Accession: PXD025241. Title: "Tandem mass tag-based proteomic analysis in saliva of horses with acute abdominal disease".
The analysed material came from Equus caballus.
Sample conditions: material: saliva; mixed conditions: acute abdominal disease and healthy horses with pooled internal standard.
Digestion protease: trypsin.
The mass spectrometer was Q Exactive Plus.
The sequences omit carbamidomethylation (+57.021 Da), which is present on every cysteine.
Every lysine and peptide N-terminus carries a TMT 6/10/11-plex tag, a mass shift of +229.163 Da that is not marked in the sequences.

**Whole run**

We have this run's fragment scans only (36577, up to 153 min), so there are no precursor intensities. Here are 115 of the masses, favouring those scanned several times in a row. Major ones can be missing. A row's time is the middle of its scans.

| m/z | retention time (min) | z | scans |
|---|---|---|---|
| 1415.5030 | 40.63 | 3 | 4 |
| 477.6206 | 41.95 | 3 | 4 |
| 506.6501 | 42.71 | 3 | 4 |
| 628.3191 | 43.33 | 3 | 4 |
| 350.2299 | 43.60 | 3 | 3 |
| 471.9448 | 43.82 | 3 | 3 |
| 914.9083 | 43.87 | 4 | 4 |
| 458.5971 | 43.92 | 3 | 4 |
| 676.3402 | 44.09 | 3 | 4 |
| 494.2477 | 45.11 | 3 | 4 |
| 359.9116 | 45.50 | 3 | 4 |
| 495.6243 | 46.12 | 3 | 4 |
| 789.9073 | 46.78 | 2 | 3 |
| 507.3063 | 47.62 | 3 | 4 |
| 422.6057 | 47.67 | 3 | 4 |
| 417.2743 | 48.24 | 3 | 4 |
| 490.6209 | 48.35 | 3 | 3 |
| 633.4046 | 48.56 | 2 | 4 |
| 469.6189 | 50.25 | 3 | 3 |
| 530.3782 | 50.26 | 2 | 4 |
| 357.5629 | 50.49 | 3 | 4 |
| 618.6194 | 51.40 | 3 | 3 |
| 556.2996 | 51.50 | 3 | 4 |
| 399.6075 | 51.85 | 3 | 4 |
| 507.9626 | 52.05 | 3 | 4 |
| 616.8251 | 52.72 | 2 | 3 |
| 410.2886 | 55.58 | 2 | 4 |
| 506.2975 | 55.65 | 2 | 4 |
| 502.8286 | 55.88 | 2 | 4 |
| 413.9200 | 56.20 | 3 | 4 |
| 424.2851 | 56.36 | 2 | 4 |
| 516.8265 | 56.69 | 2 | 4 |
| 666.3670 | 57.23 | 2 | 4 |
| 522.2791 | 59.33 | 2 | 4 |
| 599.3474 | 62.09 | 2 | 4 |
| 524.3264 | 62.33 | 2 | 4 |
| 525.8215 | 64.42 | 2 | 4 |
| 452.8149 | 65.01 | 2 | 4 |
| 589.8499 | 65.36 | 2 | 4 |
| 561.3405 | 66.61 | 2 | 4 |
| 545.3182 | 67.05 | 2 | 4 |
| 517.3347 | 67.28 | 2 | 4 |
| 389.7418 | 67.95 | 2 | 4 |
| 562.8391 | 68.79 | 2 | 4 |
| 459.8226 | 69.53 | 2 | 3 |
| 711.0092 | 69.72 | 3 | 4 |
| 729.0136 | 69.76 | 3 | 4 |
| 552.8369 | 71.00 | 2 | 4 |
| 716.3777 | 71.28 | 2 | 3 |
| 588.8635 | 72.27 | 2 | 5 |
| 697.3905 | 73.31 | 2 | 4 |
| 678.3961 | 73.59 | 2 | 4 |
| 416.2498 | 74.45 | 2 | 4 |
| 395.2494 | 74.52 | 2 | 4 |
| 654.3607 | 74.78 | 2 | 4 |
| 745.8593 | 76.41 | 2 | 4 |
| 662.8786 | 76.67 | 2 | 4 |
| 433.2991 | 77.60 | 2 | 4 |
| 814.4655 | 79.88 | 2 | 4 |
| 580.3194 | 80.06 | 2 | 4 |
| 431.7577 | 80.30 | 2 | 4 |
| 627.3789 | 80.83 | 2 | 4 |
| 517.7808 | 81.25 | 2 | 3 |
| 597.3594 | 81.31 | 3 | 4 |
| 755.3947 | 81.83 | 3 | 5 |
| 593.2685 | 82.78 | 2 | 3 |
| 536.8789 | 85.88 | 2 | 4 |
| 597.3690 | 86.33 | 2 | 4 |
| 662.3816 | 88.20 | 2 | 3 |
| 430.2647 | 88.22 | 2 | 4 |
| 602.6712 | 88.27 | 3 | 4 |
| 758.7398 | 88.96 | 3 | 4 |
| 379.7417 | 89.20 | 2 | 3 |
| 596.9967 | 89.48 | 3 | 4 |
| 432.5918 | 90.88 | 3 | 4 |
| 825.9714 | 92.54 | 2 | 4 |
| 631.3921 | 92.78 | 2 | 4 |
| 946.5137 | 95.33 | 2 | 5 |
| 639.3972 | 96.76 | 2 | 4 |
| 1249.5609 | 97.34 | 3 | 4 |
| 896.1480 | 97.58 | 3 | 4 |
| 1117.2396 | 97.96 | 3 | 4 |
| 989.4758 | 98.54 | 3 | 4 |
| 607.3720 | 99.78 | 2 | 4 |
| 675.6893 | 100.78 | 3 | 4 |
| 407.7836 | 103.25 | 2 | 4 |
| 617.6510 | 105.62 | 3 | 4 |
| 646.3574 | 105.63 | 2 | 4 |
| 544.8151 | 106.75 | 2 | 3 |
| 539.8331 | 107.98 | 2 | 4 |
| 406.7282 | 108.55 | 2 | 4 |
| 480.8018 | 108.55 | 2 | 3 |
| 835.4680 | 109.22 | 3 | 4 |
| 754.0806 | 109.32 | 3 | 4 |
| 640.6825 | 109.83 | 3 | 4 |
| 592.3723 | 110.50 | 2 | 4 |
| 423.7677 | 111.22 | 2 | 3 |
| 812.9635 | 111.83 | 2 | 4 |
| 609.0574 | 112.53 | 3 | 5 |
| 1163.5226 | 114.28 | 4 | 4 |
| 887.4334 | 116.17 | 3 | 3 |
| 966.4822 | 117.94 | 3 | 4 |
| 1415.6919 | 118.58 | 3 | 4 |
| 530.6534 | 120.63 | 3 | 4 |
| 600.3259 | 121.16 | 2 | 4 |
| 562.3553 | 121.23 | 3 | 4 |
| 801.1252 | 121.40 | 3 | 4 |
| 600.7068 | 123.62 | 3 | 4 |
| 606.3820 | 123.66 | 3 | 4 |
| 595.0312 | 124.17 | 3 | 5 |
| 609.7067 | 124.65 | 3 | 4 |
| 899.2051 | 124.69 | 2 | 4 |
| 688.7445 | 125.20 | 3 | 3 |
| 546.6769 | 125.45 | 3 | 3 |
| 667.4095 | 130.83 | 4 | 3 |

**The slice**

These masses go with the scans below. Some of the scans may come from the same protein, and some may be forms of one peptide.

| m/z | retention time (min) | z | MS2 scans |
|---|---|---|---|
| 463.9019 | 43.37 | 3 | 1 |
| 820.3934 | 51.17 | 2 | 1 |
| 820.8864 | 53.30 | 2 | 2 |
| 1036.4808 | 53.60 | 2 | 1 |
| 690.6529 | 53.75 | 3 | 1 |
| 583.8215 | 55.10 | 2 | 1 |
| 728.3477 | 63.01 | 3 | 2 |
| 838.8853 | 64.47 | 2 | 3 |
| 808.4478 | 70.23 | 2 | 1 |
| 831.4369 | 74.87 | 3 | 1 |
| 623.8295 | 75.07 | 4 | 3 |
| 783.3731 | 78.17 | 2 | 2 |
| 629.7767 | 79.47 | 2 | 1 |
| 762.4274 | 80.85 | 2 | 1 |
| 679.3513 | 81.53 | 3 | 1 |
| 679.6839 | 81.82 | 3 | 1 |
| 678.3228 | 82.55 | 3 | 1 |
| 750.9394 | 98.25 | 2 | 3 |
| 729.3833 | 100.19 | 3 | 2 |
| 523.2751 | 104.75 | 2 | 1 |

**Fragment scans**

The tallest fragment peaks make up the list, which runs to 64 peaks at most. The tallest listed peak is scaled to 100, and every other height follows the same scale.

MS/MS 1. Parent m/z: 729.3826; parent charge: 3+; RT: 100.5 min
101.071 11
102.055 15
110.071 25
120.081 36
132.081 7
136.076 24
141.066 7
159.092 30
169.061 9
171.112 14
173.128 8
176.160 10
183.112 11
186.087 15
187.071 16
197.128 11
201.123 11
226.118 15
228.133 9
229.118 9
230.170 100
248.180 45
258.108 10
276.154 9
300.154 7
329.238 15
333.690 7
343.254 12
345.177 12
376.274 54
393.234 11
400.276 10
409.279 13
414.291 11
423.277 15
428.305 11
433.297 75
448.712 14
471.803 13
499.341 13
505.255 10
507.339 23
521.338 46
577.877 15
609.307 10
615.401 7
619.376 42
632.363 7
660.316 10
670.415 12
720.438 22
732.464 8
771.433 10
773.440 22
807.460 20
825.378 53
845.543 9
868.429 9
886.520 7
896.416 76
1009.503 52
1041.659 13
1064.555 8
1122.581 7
Peak labels: 230.170 -> tag ion; 896.416 -> b6; 433.297 -> y2; 376.274 -> y1; 825.378 -> b5; 1009.503 -> b7; 619.376 -> y3; 159.092 -> imm. W; 136.076 -> imm. Y; 807.460 -> y5; 102.055 -> imm. E; 393.234 -> b1; 609.307 -> b3; 258.108 -> internal-GEA; 868.429 -> a6; 1064.555 -> y8; 1122.581 -> b8; 300.154 -> internal-DAI
Possible sequences:
1. YSETDAIIGEASTWGK (99%)
Protein: VWFD domain-containing protein (F6WJD5)

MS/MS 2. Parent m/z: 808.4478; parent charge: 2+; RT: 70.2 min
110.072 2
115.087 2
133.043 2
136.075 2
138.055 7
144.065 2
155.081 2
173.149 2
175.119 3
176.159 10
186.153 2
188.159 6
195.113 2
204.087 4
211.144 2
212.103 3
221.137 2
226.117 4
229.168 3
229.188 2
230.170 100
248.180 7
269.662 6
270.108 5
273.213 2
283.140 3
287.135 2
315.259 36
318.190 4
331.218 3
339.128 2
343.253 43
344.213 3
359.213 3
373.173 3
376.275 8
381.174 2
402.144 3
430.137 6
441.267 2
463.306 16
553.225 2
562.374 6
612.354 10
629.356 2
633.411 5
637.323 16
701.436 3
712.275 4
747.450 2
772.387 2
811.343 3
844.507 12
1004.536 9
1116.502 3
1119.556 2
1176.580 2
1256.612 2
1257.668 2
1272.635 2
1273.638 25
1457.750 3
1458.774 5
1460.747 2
Peak labels: 230.170 -> tag ion; 343.253 -> b1; 315.259 -> a1; 1273.638 -> y10; 463.306 -> y2; 637.323 -> y10^2; 844.507 -> y6; 612.354 -> b4; 1004.536 -> y7; 376.275 -> y1; 430.137 -> internal-PGDC; 562.374 -> y3; 633.411 -> y4; 270.108 -> internal-PGD; 283.140 -> internal-PNA; 212.103 -> internal-PN; 133.043 -> imm. C(cam); 772.387 -> b5; 747.450 -> y5; 1256.612 -> y10-17; 1119.556 -> y8; 155.081 -> internal-PG; 1176.580 -> y9
Possible sequences:
1. IPGDCPNAVSK (99%)
Protein: VWFD domain-containing protein (F6WJD5)

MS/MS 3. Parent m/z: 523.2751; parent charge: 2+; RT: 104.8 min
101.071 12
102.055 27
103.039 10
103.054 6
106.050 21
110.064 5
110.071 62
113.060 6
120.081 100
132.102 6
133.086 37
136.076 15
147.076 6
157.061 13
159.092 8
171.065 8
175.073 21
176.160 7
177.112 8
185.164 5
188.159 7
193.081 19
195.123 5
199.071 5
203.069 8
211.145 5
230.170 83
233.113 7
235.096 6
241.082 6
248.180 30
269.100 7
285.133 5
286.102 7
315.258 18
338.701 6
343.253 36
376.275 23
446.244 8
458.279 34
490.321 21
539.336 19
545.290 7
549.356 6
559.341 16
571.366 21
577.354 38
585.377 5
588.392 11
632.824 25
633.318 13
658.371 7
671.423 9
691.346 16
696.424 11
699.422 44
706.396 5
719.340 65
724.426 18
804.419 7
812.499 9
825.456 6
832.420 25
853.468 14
Peak labels: 120.081 -> imm. F; 230.170 -> tag ion; 577.354 -> b3; 343.253 -> b1; 102.055 -> imm. E; 490.321 -> b2; 175.073 -> y2-18; 106.050 -> y1; 193.081 -> y2; 724.426 -> b4; 315.258 -> a1; 559.341 -> b3-18; 853.468 -> b5; 696.424 -> a4; 549.356 -> a3
Possible sequences:
1. IFSFESS (99%)
Protein: VWFD domain-containing protein (F6WJD5)

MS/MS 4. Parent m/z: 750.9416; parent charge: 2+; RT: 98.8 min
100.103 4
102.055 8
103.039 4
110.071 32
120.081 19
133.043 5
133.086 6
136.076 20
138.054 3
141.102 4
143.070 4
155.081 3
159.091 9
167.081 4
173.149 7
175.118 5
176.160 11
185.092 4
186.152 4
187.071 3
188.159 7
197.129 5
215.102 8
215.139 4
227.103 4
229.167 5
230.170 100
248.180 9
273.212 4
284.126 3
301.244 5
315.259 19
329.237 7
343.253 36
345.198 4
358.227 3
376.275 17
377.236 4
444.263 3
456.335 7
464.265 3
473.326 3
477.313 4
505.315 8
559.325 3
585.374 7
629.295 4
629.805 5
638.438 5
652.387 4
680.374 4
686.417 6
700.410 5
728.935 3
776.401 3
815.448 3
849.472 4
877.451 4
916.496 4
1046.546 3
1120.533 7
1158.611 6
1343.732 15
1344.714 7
Peak labels: 230.170 -> tag ion; 343.253 -> b1; 136.076 -> imm. Y; 120.081 -> imm. F; 315.259 -> a1; 376.275 -> y1; 102.055 -> imm. E; 505.315 -> y2; 456.335 -> b2; 585.374 -> b3; 686.417 -> b4; 1158.611 -> y7; 652.387 -> y3; 916.496 -> y5; 849.472 -> b5; 815.448 -> y4
Possible sequences:
1. IIETYFEK (99%)
Protein: VWFD domain-containing protein (F6WJD5)

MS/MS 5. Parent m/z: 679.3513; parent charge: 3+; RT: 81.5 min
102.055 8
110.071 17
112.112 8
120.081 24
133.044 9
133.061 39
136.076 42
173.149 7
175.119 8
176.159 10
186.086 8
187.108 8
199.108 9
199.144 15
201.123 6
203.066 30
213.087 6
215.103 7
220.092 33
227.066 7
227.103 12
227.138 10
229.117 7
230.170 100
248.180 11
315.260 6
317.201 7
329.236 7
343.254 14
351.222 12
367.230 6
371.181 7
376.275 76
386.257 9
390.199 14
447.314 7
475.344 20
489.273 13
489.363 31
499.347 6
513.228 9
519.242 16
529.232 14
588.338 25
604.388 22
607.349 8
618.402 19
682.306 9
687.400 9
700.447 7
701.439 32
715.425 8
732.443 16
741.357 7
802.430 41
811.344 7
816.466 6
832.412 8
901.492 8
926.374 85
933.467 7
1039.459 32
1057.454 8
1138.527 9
Peak labels: 230.170 -> tag ion; 376.275 -> y1; 1039.459 -> b8-18; 489.363 -> y2; 120.081 -> imm. F; 618.402 -> y3; 110.071 -> imm. H; 529.232 -> b8^2; 133.044 -> imm. C(cam); 102.055 -> imm. E; 1057.454 -> b8; 741.357 -> b4; 700.447 -> y4-17; 371.181 -> b4^2; 367.230 -> b1
Possible sequences:
1. HCVDSGGDFNVEIK isolated at M+1 (75%)
2. another sequence or form (25%)
Protein: VWFD domain-containing protein (F6WJD5), if the peptide is right

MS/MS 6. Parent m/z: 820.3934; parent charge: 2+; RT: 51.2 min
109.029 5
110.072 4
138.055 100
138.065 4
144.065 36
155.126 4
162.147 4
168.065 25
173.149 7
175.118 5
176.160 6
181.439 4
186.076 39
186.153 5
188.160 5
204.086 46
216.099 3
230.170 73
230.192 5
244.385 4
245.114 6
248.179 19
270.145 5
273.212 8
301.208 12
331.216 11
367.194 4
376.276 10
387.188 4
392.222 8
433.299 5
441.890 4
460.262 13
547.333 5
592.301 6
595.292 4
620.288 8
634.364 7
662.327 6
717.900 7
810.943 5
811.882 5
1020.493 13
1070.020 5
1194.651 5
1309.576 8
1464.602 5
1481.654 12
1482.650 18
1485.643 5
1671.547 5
Peak labels: 230.170 -> tag ion; 1020.493 -> y7; 460.262 -> b2; 331.216 -> b1; 376.276 -> y1; 620.288 -> b3; 1309.576 -> y9; 634.364 -> y4; 592.301 -> a3; 433.299 -> y2; 811.882 -> parent-17^2; 547.333 -> y3
Possible sequences:
1. TECPCESNGK (90%)
Protein: VWFD domain-containing protein (F6WJD5)

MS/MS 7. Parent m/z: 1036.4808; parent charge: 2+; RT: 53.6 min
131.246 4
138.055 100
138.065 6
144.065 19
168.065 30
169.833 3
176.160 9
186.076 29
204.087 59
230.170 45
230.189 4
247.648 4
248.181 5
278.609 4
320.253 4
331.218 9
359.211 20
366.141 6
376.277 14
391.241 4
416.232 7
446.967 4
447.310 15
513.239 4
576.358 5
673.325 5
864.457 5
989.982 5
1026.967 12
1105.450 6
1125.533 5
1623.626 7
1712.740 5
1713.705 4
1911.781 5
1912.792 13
Peak labels: 230.170 -> tag ion; 359.211 -> b1; 447.310 -> y2; 376.277 -> y1; 1026.967 -> parent-17^2; 331.218 -> a1; 1623.626 -> b12; 416.232 -> b2; 1105.450 -> b8; 1125.533 -> y7; 864.457 -> y5; 576.358 -> y3; 673.325 -> b4
Possible sequences:
1. EGPCGSQCTCQEAK isolated at M+2 (99%)
Protein: VWFD domain-containing protein (F6WJD5)

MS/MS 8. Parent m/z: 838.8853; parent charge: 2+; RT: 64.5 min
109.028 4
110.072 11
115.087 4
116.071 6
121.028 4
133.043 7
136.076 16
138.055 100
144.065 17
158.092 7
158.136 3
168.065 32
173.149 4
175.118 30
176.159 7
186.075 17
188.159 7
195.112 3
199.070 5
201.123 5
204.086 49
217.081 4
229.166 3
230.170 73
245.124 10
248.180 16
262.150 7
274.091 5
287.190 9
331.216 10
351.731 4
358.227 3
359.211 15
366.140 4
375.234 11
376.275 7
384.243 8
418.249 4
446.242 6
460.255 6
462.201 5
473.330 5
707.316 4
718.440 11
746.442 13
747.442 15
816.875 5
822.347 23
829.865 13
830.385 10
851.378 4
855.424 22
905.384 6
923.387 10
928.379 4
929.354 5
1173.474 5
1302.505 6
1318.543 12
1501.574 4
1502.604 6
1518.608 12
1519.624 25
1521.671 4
Peak labels: 230.170 -> tag ion; 175.118 -> y1; 822.347 -> b5; 855.424 -> y7; 136.076 -> imm. Y; 359.211 -> b1; 1318.543 -> y11; 375.234 -> y3; 923.387 -> b6; 331.216 -> a1; 245.124 -> y2-17; 158.092 -> y1-17; 262.150 -> y2; 133.043 -> imm. C(cam); 905.384 -> b6-18; 446.242 -> b2; 1173.474 -> b8; 418.249 -> a2; 707.316 -> b4
Possible sequences:
1. ESTCDTYSELSR (99%)
Protein: VWFD domain-containing protein (F6WJD5)

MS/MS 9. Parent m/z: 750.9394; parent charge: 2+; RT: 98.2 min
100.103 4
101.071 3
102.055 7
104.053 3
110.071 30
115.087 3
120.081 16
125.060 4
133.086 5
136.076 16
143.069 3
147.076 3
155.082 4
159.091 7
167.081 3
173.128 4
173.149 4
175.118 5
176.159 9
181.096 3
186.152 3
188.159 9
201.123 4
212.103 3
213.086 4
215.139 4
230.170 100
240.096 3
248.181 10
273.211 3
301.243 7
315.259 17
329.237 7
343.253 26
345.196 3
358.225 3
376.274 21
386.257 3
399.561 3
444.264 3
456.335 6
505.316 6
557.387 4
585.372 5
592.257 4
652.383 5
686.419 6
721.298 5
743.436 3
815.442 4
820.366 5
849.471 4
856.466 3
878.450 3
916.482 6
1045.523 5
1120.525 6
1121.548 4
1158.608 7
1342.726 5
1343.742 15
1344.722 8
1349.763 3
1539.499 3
The same precursor as scan 4. The peaks in common include scan 4's b4, b5, y1, y2, y3, y4, y5 and y7.
Peak labels: 230.170 -> tag ion; 343.253 -> b1; 376.274 -> y1; 315.259 -> a1; 120.081 -> imm. F; 136.076 -> imm. Y; 1158.608 -> y7; 102.055 -> imm. E; 505.316 -> y2; 916.482 -> y5; 456.335 -> b2; 686.419 -> b4; 585.372 -> b3; 652.383 -> y3; 1045.523 -> y6; 849.471 -> b5; 815.442 -> y4; 557.387 -> a3
Possible sequences:
1. IIETYFEK (99%)
Protein: VWFD domain-containing protein (F6WJD5)

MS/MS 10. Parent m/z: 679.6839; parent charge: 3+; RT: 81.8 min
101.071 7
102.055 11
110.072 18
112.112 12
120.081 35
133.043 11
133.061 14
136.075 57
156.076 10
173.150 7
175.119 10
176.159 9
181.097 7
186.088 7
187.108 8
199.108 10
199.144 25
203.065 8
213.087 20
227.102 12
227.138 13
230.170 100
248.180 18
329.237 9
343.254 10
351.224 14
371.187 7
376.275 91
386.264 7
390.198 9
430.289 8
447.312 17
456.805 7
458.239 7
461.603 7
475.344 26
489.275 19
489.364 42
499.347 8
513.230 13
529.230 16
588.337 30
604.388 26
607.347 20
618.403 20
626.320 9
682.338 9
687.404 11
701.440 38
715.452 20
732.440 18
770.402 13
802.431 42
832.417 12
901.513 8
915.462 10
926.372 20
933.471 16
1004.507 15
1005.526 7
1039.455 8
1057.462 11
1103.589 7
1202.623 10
Peak labels: 230.170 -> tag ion; 376.275 -> y1; 489.364 -> y2; 120.081 -> imm. F; 618.403 -> y3; 110.072 -> imm. H; 529.230 -> b8^2; 1057.462 -> b8; 133.043 -> imm. C(cam); 102.055 -> imm. E; 626.320 -> b3; 1039.455 -> b8-18; 371.187 -> b4^2
Possible sequences:
1. HCVDSGGDFNVEIK isolated at M+2 (75%)
2. another sequence or form (25%)
Protein: VWFD domain-containing protein (F6WJD5), if the peptide is right

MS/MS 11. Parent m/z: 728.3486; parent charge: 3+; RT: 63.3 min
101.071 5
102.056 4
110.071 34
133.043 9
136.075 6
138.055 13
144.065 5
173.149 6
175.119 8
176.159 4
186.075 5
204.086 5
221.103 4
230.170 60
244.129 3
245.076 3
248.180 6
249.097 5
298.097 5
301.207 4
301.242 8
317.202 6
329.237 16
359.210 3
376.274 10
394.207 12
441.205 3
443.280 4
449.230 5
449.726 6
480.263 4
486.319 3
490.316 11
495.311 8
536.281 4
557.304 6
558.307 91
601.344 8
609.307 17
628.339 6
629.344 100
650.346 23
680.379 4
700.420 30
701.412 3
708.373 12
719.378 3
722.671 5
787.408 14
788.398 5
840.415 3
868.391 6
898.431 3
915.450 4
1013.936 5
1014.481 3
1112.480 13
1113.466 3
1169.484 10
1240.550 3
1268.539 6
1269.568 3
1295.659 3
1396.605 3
Peak labels: 230.170 -> tag ion; 110.071 -> imm. H; 650.346 -> y3; 609.307 -> b3; 787.408 -> y4; 1112.480 -> b7; 708.373 -> b4; 394.207 -> y4^2; 490.316 -> y2; 376.274 -> y1; 1169.484 -> b8; 133.043 -> imm. C(cam); 449.726 -> y5-17^2; 317.202 -> b1; 868.391 -> b5; 136.075 -> imm. Y; 722.671 -> parent-17^3; 101.071 -> imm. Q; 536.281 -> y7^2; 680.379 -> a4; 915.450 -> y5; 102.056 -> imm. E; 480.263 -> b2; 898.431 -> y5-17; 1396.605 -> b10
Possible sequences:
1. SYEVCEDGVQHCNK (99%)
Protein: VWFD domain-containing protein (F6WJD5)

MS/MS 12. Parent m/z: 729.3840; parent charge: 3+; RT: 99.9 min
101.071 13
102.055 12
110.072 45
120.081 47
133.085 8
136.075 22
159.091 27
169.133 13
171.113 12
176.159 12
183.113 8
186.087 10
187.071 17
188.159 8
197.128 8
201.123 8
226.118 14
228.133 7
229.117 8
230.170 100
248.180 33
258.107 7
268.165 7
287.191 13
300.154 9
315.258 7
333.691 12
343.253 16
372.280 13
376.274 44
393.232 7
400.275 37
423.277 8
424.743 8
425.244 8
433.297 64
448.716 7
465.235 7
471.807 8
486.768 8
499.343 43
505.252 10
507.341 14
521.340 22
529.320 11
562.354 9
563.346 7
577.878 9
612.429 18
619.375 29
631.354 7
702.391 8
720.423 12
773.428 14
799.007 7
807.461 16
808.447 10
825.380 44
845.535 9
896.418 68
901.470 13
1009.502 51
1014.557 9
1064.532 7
The same precursor as scan 1. Shared peaks include that scan's b1, b5, b6, b7, y1, y2, y3 and y5.
Peak labels: 230.170 -> tag ion; 896.418 -> b6; 433.297 -> y2; 1009.502 -> b7; 825.380 -> b5; 376.274 -> y1; 619.375 -> y3; 159.091 -> imm. W; 136.075 -> imm. Y; 807.461 -> y5; 720.423 -> y4; 102.055 -> imm. E; 300.154 -> internal-DAI; 393.232 -> b1; 258.107 -> internal-GEA
Possible sequences:
1. YSETDAIIGEASTWGK (99%)
Protein: VWFD domain-containing protein (F6WJD5)

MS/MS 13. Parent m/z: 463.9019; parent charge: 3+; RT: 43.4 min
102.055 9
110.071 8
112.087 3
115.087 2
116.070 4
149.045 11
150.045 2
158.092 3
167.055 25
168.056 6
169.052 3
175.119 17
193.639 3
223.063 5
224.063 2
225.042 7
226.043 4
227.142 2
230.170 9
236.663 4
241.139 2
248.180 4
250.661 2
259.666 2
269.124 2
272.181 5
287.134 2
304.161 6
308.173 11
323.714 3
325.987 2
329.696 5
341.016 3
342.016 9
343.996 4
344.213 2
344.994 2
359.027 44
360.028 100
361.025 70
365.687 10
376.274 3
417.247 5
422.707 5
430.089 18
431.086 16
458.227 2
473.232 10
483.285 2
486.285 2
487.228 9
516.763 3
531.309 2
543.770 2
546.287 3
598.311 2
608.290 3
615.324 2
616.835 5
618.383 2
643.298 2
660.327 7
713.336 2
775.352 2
Peak labels: 175.119 -> y1; 308.173 -> b3^2; 365.687 -> b4^2; 487.228 -> b6^2; 230.170 -> tag ion; 102.055 -> imm. E; 660.327 -> y5; 304.161 -> y2; 422.707 -> b5^2; 417.247 -> y3; 158.092 -> y1-17; 193.639 -> b1^2; 608.290 -> b8^2; 546.287 -> y4; 112.087 -> imm. R-17; 775.352 -> y6; 458.227 -> parent-17^3; 598.311 -> b3-17; 543.770 -> b7^2; 713.336 -> b4-17; 287.134 -> y2-17; 250.661 -> b2^2; 483.285 -> b2-17; 643.298 -> y5-17
Possible sequences:
1. RNDDNEIER (99%)
Protein: VWFD domain-containing protein (F6WJD5)

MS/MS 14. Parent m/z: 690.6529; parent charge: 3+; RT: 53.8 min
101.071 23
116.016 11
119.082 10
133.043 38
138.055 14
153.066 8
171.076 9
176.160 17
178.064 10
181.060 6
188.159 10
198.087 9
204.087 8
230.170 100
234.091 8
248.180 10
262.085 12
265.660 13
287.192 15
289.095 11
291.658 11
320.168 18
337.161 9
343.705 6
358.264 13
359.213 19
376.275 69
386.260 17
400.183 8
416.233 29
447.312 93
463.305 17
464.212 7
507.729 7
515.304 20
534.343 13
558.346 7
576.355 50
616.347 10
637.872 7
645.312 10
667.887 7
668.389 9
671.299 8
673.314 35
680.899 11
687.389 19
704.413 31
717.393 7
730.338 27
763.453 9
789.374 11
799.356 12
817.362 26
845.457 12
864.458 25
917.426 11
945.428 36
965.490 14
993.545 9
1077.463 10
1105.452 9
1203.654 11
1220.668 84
Peak labels: 230.170 -> tag ion; 447.312 -> y2; 376.275 -> y1; 576.355 -> y3; 133.043 -> imm. C(cam); 945.428 -> b7; 673.314 -> b4; 704.413 -> y4; 416.233 -> b2; 730.338 -> b5; 817.362 -> b6; 101.071 -> imm. Q; 687.389 -> y4-17; 359.213 -> b1; 965.490 -> y6; 358.264 -> y1-18; 799.356 -> b6-18; 262.085 -> internal-CT; 289.095 -> internal-QC; 789.374 -> a6; 1077.463 -> a8; 1105.452 -> b8; 234.091 -> internal-CT-28; 558.346 -> y3-18; 343.705 -> y4-18^2
Possible sequences:
1. EGPCGSQCTCQEAK (99%)
Protein: VWFD domain-containing protein (F6WJD5)

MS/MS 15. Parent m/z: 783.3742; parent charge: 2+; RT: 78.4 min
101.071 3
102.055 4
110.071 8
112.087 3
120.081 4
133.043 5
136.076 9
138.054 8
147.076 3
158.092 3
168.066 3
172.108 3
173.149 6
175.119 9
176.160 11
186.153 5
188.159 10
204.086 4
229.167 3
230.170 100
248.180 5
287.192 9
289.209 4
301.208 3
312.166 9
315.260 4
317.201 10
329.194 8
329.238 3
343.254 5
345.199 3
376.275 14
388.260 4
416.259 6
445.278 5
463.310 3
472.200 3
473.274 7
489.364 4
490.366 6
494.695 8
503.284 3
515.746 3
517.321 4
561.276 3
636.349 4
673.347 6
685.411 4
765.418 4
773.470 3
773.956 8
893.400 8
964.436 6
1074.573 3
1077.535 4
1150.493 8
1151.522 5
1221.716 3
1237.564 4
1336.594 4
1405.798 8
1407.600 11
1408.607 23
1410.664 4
Peak labels: 230.170 -> tag ion; 175.119 -> y1; 312.166 -> y3-17; 1150.493 -> y10; 893.400 -> b5; 329.194 -> y3; 964.436 -> b6; 673.347 -> y6; 133.043 -> imm. C(cam); 388.260 -> a1; 1237.564 -> b8; 1077.535 -> b7; 102.055 -> imm. E; 503.284 -> b2; 472.200 -> y4-17; 112.087 -> imm. R-17; 158.092 -> y1-17
Possible sequences:
1. WSCTEALCPGR (99%)
Protein: VWFD domain-containing protein (F6WJD5)

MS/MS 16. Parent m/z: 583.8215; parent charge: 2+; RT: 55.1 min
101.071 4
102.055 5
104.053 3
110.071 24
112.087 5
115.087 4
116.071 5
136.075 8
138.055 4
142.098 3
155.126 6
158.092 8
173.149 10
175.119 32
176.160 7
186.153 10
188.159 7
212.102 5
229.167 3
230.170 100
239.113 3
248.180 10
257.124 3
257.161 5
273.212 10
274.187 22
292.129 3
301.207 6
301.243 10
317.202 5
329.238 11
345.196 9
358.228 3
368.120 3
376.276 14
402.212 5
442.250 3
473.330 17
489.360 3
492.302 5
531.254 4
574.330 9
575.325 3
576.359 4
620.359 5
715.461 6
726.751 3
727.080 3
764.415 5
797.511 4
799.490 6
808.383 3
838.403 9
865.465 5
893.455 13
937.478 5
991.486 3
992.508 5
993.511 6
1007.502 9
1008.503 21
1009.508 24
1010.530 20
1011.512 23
Peak labels: 230.170 -> tag ion; 175.119 -> y1; 274.187 -> y2; 893.455 -> b6; 329.238 -> b1; 301.243 -> a1; 838.403 -> y7; 158.092 -> y1-17; 136.075 -> imm. Y; 102.055 -> imm. E; 865.465 -> a6; 492.302 -> b2; 112.087 -> imm. R-17; 764.415 -> b5; 620.359 -> b3; 257.161 -> y2-17; 101.071 -> imm. Q
Possible sequences:
1. VYQSGEVR (80%)
2. another sequence or form (20%)
Protein: VWFD domain-containing protein (F6WJD5), if the peptide is right

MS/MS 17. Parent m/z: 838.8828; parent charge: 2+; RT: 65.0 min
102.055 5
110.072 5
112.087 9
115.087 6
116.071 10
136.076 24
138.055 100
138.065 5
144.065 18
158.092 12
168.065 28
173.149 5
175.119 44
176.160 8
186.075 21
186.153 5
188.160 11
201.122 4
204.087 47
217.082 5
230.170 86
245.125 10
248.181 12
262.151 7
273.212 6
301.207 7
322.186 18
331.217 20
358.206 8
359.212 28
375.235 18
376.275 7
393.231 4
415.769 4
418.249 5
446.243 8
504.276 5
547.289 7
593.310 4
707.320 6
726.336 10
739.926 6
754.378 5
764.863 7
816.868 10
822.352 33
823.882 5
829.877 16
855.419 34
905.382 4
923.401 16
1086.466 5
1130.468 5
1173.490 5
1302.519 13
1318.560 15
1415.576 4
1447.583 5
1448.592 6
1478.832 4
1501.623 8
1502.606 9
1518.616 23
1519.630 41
The same precursor as scan 8. The peaks in common include that scan's b5, b6, b8, y1, y2, y3, y7 and y11.
Peak labels: 230.170 -> tag ion; 175.119 -> y1; 855.419 -> y7; 822.352 -> b5; 359.212 -> b1; 136.076 -> imm. Y; 331.217 -> a1; 375.235 -> y3; 829.877 -> parent-18^2; 923.401 -> b6; 1318.560 -> y11; 1302.519 -> b9; 158.092 -> y1-17; 245.125 -> y2-17; 112.087 -> imm. R-17; 446.243 -> b2; 358.206 -> y3-17; 547.289 -> b3; 262.151 -> y2; 707.320 -> b4; 1130.468 -> y9; 102.055 -> imm. E; 754.378 -> y6; 504.276 -> y4; 1086.466 -> b7; 1173.490 -> b8; 418.249 -> a2; 905.382 -> b6-18
Possible sequences:
1. ESTCDTYSELSR (99%)
Protein: VWFD domain-containing protein (F6WJD5)

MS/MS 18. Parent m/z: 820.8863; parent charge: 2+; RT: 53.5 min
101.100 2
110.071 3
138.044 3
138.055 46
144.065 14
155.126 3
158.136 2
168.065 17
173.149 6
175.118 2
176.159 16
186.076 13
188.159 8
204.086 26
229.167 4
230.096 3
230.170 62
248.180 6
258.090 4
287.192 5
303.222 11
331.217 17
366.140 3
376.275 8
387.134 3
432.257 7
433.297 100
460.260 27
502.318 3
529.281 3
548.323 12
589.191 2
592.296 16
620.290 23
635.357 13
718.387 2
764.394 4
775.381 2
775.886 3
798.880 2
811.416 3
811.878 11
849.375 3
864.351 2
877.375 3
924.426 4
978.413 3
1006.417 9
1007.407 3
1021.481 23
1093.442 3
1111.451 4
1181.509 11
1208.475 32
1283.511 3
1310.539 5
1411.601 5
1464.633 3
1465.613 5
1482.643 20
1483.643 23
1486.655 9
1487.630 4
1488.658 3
Compared with scan 6, the neutral mass is about 0.99 Da heavier. Recurring here: that scan's b1, b2, b3, y1 and y2. Shifted by that mass: scan 6's y3 to 548.323, y4 to 635.357, y7 to 1021.481.
Peak labels: 433.297 -> y2; 230.170 -> tag ion; 1208.475 -> b8; 460.260 -> b2; 1021.481 -> y7; 620.290 -> b3; 331.217 -> b1; 592.296 -> a3; 635.357 -> y4; 548.323 -> y3; 303.222 -> a1; 1181.509 -> y8; 811.878 -> parent-18^2; 1006.417 -> b6; 376.275 -> y1; 258.090 -> internal-CP; 924.426 -> y6; 764.394 -> y5; 849.375 -> a5; 230.096 -> internal-CP-28; 387.134 -> internal-ECP; 1093.442 -> b7; 877.375 -> b5; 589.191 -> internal-PCESN[+0.9840]
Possible sequences:
1. TECPCESN[+0.9840]GK (99%)
Protein: VWFD domain-containing protein (F6WJD5)

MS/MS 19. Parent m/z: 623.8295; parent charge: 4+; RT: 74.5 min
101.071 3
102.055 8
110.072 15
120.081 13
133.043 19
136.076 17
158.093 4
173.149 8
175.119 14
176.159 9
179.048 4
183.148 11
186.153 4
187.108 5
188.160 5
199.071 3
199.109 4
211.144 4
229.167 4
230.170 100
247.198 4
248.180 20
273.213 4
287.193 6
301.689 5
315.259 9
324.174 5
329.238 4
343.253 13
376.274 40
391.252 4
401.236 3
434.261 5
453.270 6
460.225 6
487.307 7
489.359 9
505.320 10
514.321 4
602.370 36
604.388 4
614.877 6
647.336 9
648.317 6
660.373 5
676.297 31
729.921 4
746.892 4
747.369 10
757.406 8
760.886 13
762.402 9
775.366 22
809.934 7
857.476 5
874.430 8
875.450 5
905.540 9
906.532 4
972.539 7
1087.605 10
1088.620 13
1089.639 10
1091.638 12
Peak labels: 230.170 -> tag ion; 376.274 -> y1; 602.370 -> y3; 676.297 -> b4; 775.366 -> b5; 133.043 -> imm. C(cam); 760.886 -> b9^2; 747.369 -> a5; 505.320 -> y2; 647.336 -> internal-CEK; 762.402 -> y4; 102.055 -> imm. E; 874.430 -> b6; 487.307 -> y2-18; 809.934 -> y9^2; 972.539 -> y6; 460.225 -> b2; 857.476 -> y5-18; 301.689 -> y3^2; 729.921 -> y8^2
Possible sequences:
1. DDSEVVCEKPICPEK (99%)
Protein: VWFD domain-containing protein (F6WJD5)

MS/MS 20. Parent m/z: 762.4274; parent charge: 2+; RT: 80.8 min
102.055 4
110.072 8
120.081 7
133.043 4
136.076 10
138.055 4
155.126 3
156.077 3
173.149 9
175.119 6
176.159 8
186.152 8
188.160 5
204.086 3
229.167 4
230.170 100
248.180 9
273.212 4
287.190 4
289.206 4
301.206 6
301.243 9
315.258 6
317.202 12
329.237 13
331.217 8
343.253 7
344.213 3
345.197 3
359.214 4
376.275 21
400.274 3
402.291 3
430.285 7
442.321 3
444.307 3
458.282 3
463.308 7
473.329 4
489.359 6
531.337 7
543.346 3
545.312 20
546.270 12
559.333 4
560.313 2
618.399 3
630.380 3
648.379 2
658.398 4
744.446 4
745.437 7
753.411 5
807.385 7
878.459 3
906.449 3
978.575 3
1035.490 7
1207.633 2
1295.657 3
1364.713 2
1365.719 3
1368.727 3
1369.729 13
Peak labels: 230.170 -> tag ion; 376.275 -> y1; 317.202 -> b1; 546.270 -> b4; 807.385 -> b6; 120.081 -> imm. F; 1035.490 -> b8; 489.359 -> y2; 753.411 -> parent-18^2; 289.206 -> a1; 102.055 -> imm. E; 618.399 -> y3; 978.575 -> y6; 878.459 -> a7; 906.449 -> b7
Possible sequences:
1. SGGDFNVEIK (99%)
Protein: VWFD domain-containing protein (F6WJD5)

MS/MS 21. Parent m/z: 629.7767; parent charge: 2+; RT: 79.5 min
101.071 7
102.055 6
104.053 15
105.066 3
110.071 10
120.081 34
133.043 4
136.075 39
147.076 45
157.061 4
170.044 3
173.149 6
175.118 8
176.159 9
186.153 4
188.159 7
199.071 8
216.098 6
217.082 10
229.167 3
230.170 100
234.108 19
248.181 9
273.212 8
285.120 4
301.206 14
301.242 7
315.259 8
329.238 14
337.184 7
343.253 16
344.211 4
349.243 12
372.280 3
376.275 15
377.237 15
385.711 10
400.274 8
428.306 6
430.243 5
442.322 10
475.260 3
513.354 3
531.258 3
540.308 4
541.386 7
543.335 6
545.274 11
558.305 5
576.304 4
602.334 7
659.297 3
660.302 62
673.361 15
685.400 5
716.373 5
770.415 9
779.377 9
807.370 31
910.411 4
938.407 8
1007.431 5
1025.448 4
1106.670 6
Peak labels: 230.170 -> tag ion; 660.302 -> b4; 147.076 -> y1; 120.081 -> imm. F; 807.370 -> b5; 234.108 -> y2; 104.053 -> imm. M; 301.206 -> b1; 545.274 -> b3; 217.082 -> y2-17; 779.377 -> a5; 938.407 -> b6; 273.212 -> a1; 101.071 -> imm. Q; 102.055 -> imm. E; 216.098 -> y2-18; 1007.431 -> b7-18; 430.243 -> b2; 910.411 -> a6; 1025.448 -> b7
Possible sequences:
1. AEDDFMSSQ (99%)
Protein: VWFD domain-containing protein (F6WJD5)

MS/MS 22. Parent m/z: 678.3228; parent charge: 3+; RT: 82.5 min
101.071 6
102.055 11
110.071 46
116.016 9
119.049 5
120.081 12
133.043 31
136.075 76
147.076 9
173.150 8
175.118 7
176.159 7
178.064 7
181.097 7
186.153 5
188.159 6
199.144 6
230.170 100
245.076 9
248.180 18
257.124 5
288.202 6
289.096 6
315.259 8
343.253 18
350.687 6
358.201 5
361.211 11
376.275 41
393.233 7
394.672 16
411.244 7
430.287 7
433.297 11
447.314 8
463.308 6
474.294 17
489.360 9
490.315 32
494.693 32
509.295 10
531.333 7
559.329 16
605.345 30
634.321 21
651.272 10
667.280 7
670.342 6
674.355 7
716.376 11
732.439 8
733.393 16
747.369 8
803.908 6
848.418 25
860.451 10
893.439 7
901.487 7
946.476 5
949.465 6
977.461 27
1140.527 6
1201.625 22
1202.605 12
Peak labels: 230.170 -> tag ion; 136.075 -> imm. Y; 376.275 -> y1; 490.315 -> y3; 133.043 -> imm. C(cam); 605.345 -> y4; 977.461 -> b6; 848.418 -> b5; 634.321 -> b3; 474.294 -> b2; 733.393 -> b4; 433.297 -> y2; 716.376 -> y5-17; 361.211 -> b1; 102.055 -> imm. E; 893.439 -> y6; 101.071 -> imm. Q; 949.465 -> a6; 1140.527 -> b7
Possible sequences:
1. MICVDEYCQN[+0.9840]GGK (90%)
Protein: VWFD domain-containing protein (F6WJD5)

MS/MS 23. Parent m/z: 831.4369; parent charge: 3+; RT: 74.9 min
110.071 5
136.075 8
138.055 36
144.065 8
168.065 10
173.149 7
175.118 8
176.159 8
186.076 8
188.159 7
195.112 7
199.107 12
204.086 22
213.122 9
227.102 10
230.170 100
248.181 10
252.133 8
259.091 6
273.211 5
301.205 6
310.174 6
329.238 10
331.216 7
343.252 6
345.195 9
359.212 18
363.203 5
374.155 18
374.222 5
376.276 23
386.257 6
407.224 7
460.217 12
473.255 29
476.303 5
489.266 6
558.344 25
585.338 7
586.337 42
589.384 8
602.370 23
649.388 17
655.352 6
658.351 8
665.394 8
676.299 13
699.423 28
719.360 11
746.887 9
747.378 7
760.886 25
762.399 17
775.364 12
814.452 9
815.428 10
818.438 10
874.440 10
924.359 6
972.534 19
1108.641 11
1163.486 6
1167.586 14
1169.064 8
The same neutral mass as scan 19, at another charge and at about the same time. The peaks in common include scan 19's b4, b5, b6, b9^2, y1, y3, y4 and y6.
Peak labels: 230.170 -> tag ion; 760.886 -> b9^2; 376.276 -> y1; 602.370 -> y3; 972.534 -> y6; 762.399 -> y4; 676.299 -> b4; 775.364 -> b5; 460.217 -> b2; 874.440 -> b6; 345.195 -> b1; 665.394 -> y7^2; 585.338 -> y3-17; 1163.486 -> b8
Possible sequences:
1. DDSEVVCEKPICPEK (99%)
Protein: VWFD domain-containing protein (F6WJD5)

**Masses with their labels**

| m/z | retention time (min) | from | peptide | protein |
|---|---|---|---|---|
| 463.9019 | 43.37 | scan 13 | RNDDNEIER | VWFD domain-containing protein (F6WJD5) |
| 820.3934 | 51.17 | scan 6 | TECPCESNGK | VWFD domain-containing protein (F6WJD5) |
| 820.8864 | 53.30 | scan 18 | TECPCESN[+0.9840]GK | VWFD domain-containing protein (F6WJD5) |
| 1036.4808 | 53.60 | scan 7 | EGPCGSQCTCQEAK isolated at M+2 | VWFD domain-containing protein (F6WJD5) |
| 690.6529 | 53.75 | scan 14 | EGPCGSQCTCQEAK | VWFD domain-containing protein (F6WJD5) |
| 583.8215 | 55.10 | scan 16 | VYQSGEVR (uncertain) | VWFD domain-containing protein (F6WJD5), if the peptide is right |
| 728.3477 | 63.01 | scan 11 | SYEVCEDGVQHCNK | VWFD domain-containing protein (F6WJD5) |
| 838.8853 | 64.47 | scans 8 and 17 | ESTCDTYSELSR | VWFD domain-containing protein (F6WJD5) |
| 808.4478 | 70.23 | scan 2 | IPGDCPNAVSK | VWFD domain-containing protein (F6WJD5) |
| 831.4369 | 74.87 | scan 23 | DDSEVVCEKPICPEK | VWFD domain-containing protein (F6WJD5) |
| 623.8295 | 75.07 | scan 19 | DDSEVVCEKPICPEK | VWFD domain-containing protein (F6WJD5) |
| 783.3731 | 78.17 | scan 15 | WSCTEALCPGR | VWFD domain-containing protein (F6WJD5) |
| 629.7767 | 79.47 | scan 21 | AEDDFMSSQ | VWFD domain-containing protein (F6WJD5) |
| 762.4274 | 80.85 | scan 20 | SGGDFNVEIK | VWFD domain-containing protein (F6WJD5) |
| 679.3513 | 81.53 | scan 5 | HCVDSGGDFNVEIK isolated at M+1 (uncertain) | VWFD domain-containing protein (F6WJD5), if the peptide is right |
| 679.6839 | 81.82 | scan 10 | HCVDSGGDFNVEIK isolated at M+2 (uncertain) | VWFD domain-containing protein (F6WJD5), if the peptide is right |
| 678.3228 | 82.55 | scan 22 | MICVDEYCQN[+0.9840]GGK | VWFD domain-containing protein (F6WJD5) |
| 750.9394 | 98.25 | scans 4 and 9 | IIETYFEK | VWFD domain-containing protein (F6WJD5) |
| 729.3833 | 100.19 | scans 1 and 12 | YSETDAIIGEASTWGK | VWFD domain-containing protein (F6WJD5) |
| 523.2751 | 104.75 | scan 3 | IFSFESS | VWFD domain-containing protein (F6WJD5) |

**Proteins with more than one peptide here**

- Scans 1, 2, 3, 4, 6, 7, 8, 9, 11, 12, 13, 14, 15, 17, 18, 19, 20, 21, 22 and 23: 14 peptides of VWFD domain-containing protein (F6WJD5). These scans cover residues 41-56, 66-72, 84-102, 197-229, 242-266, 281-295, 345-354, 363-387 and 520-528 of its 1719 residues. Scans 5, 10 and 16 may belong here too.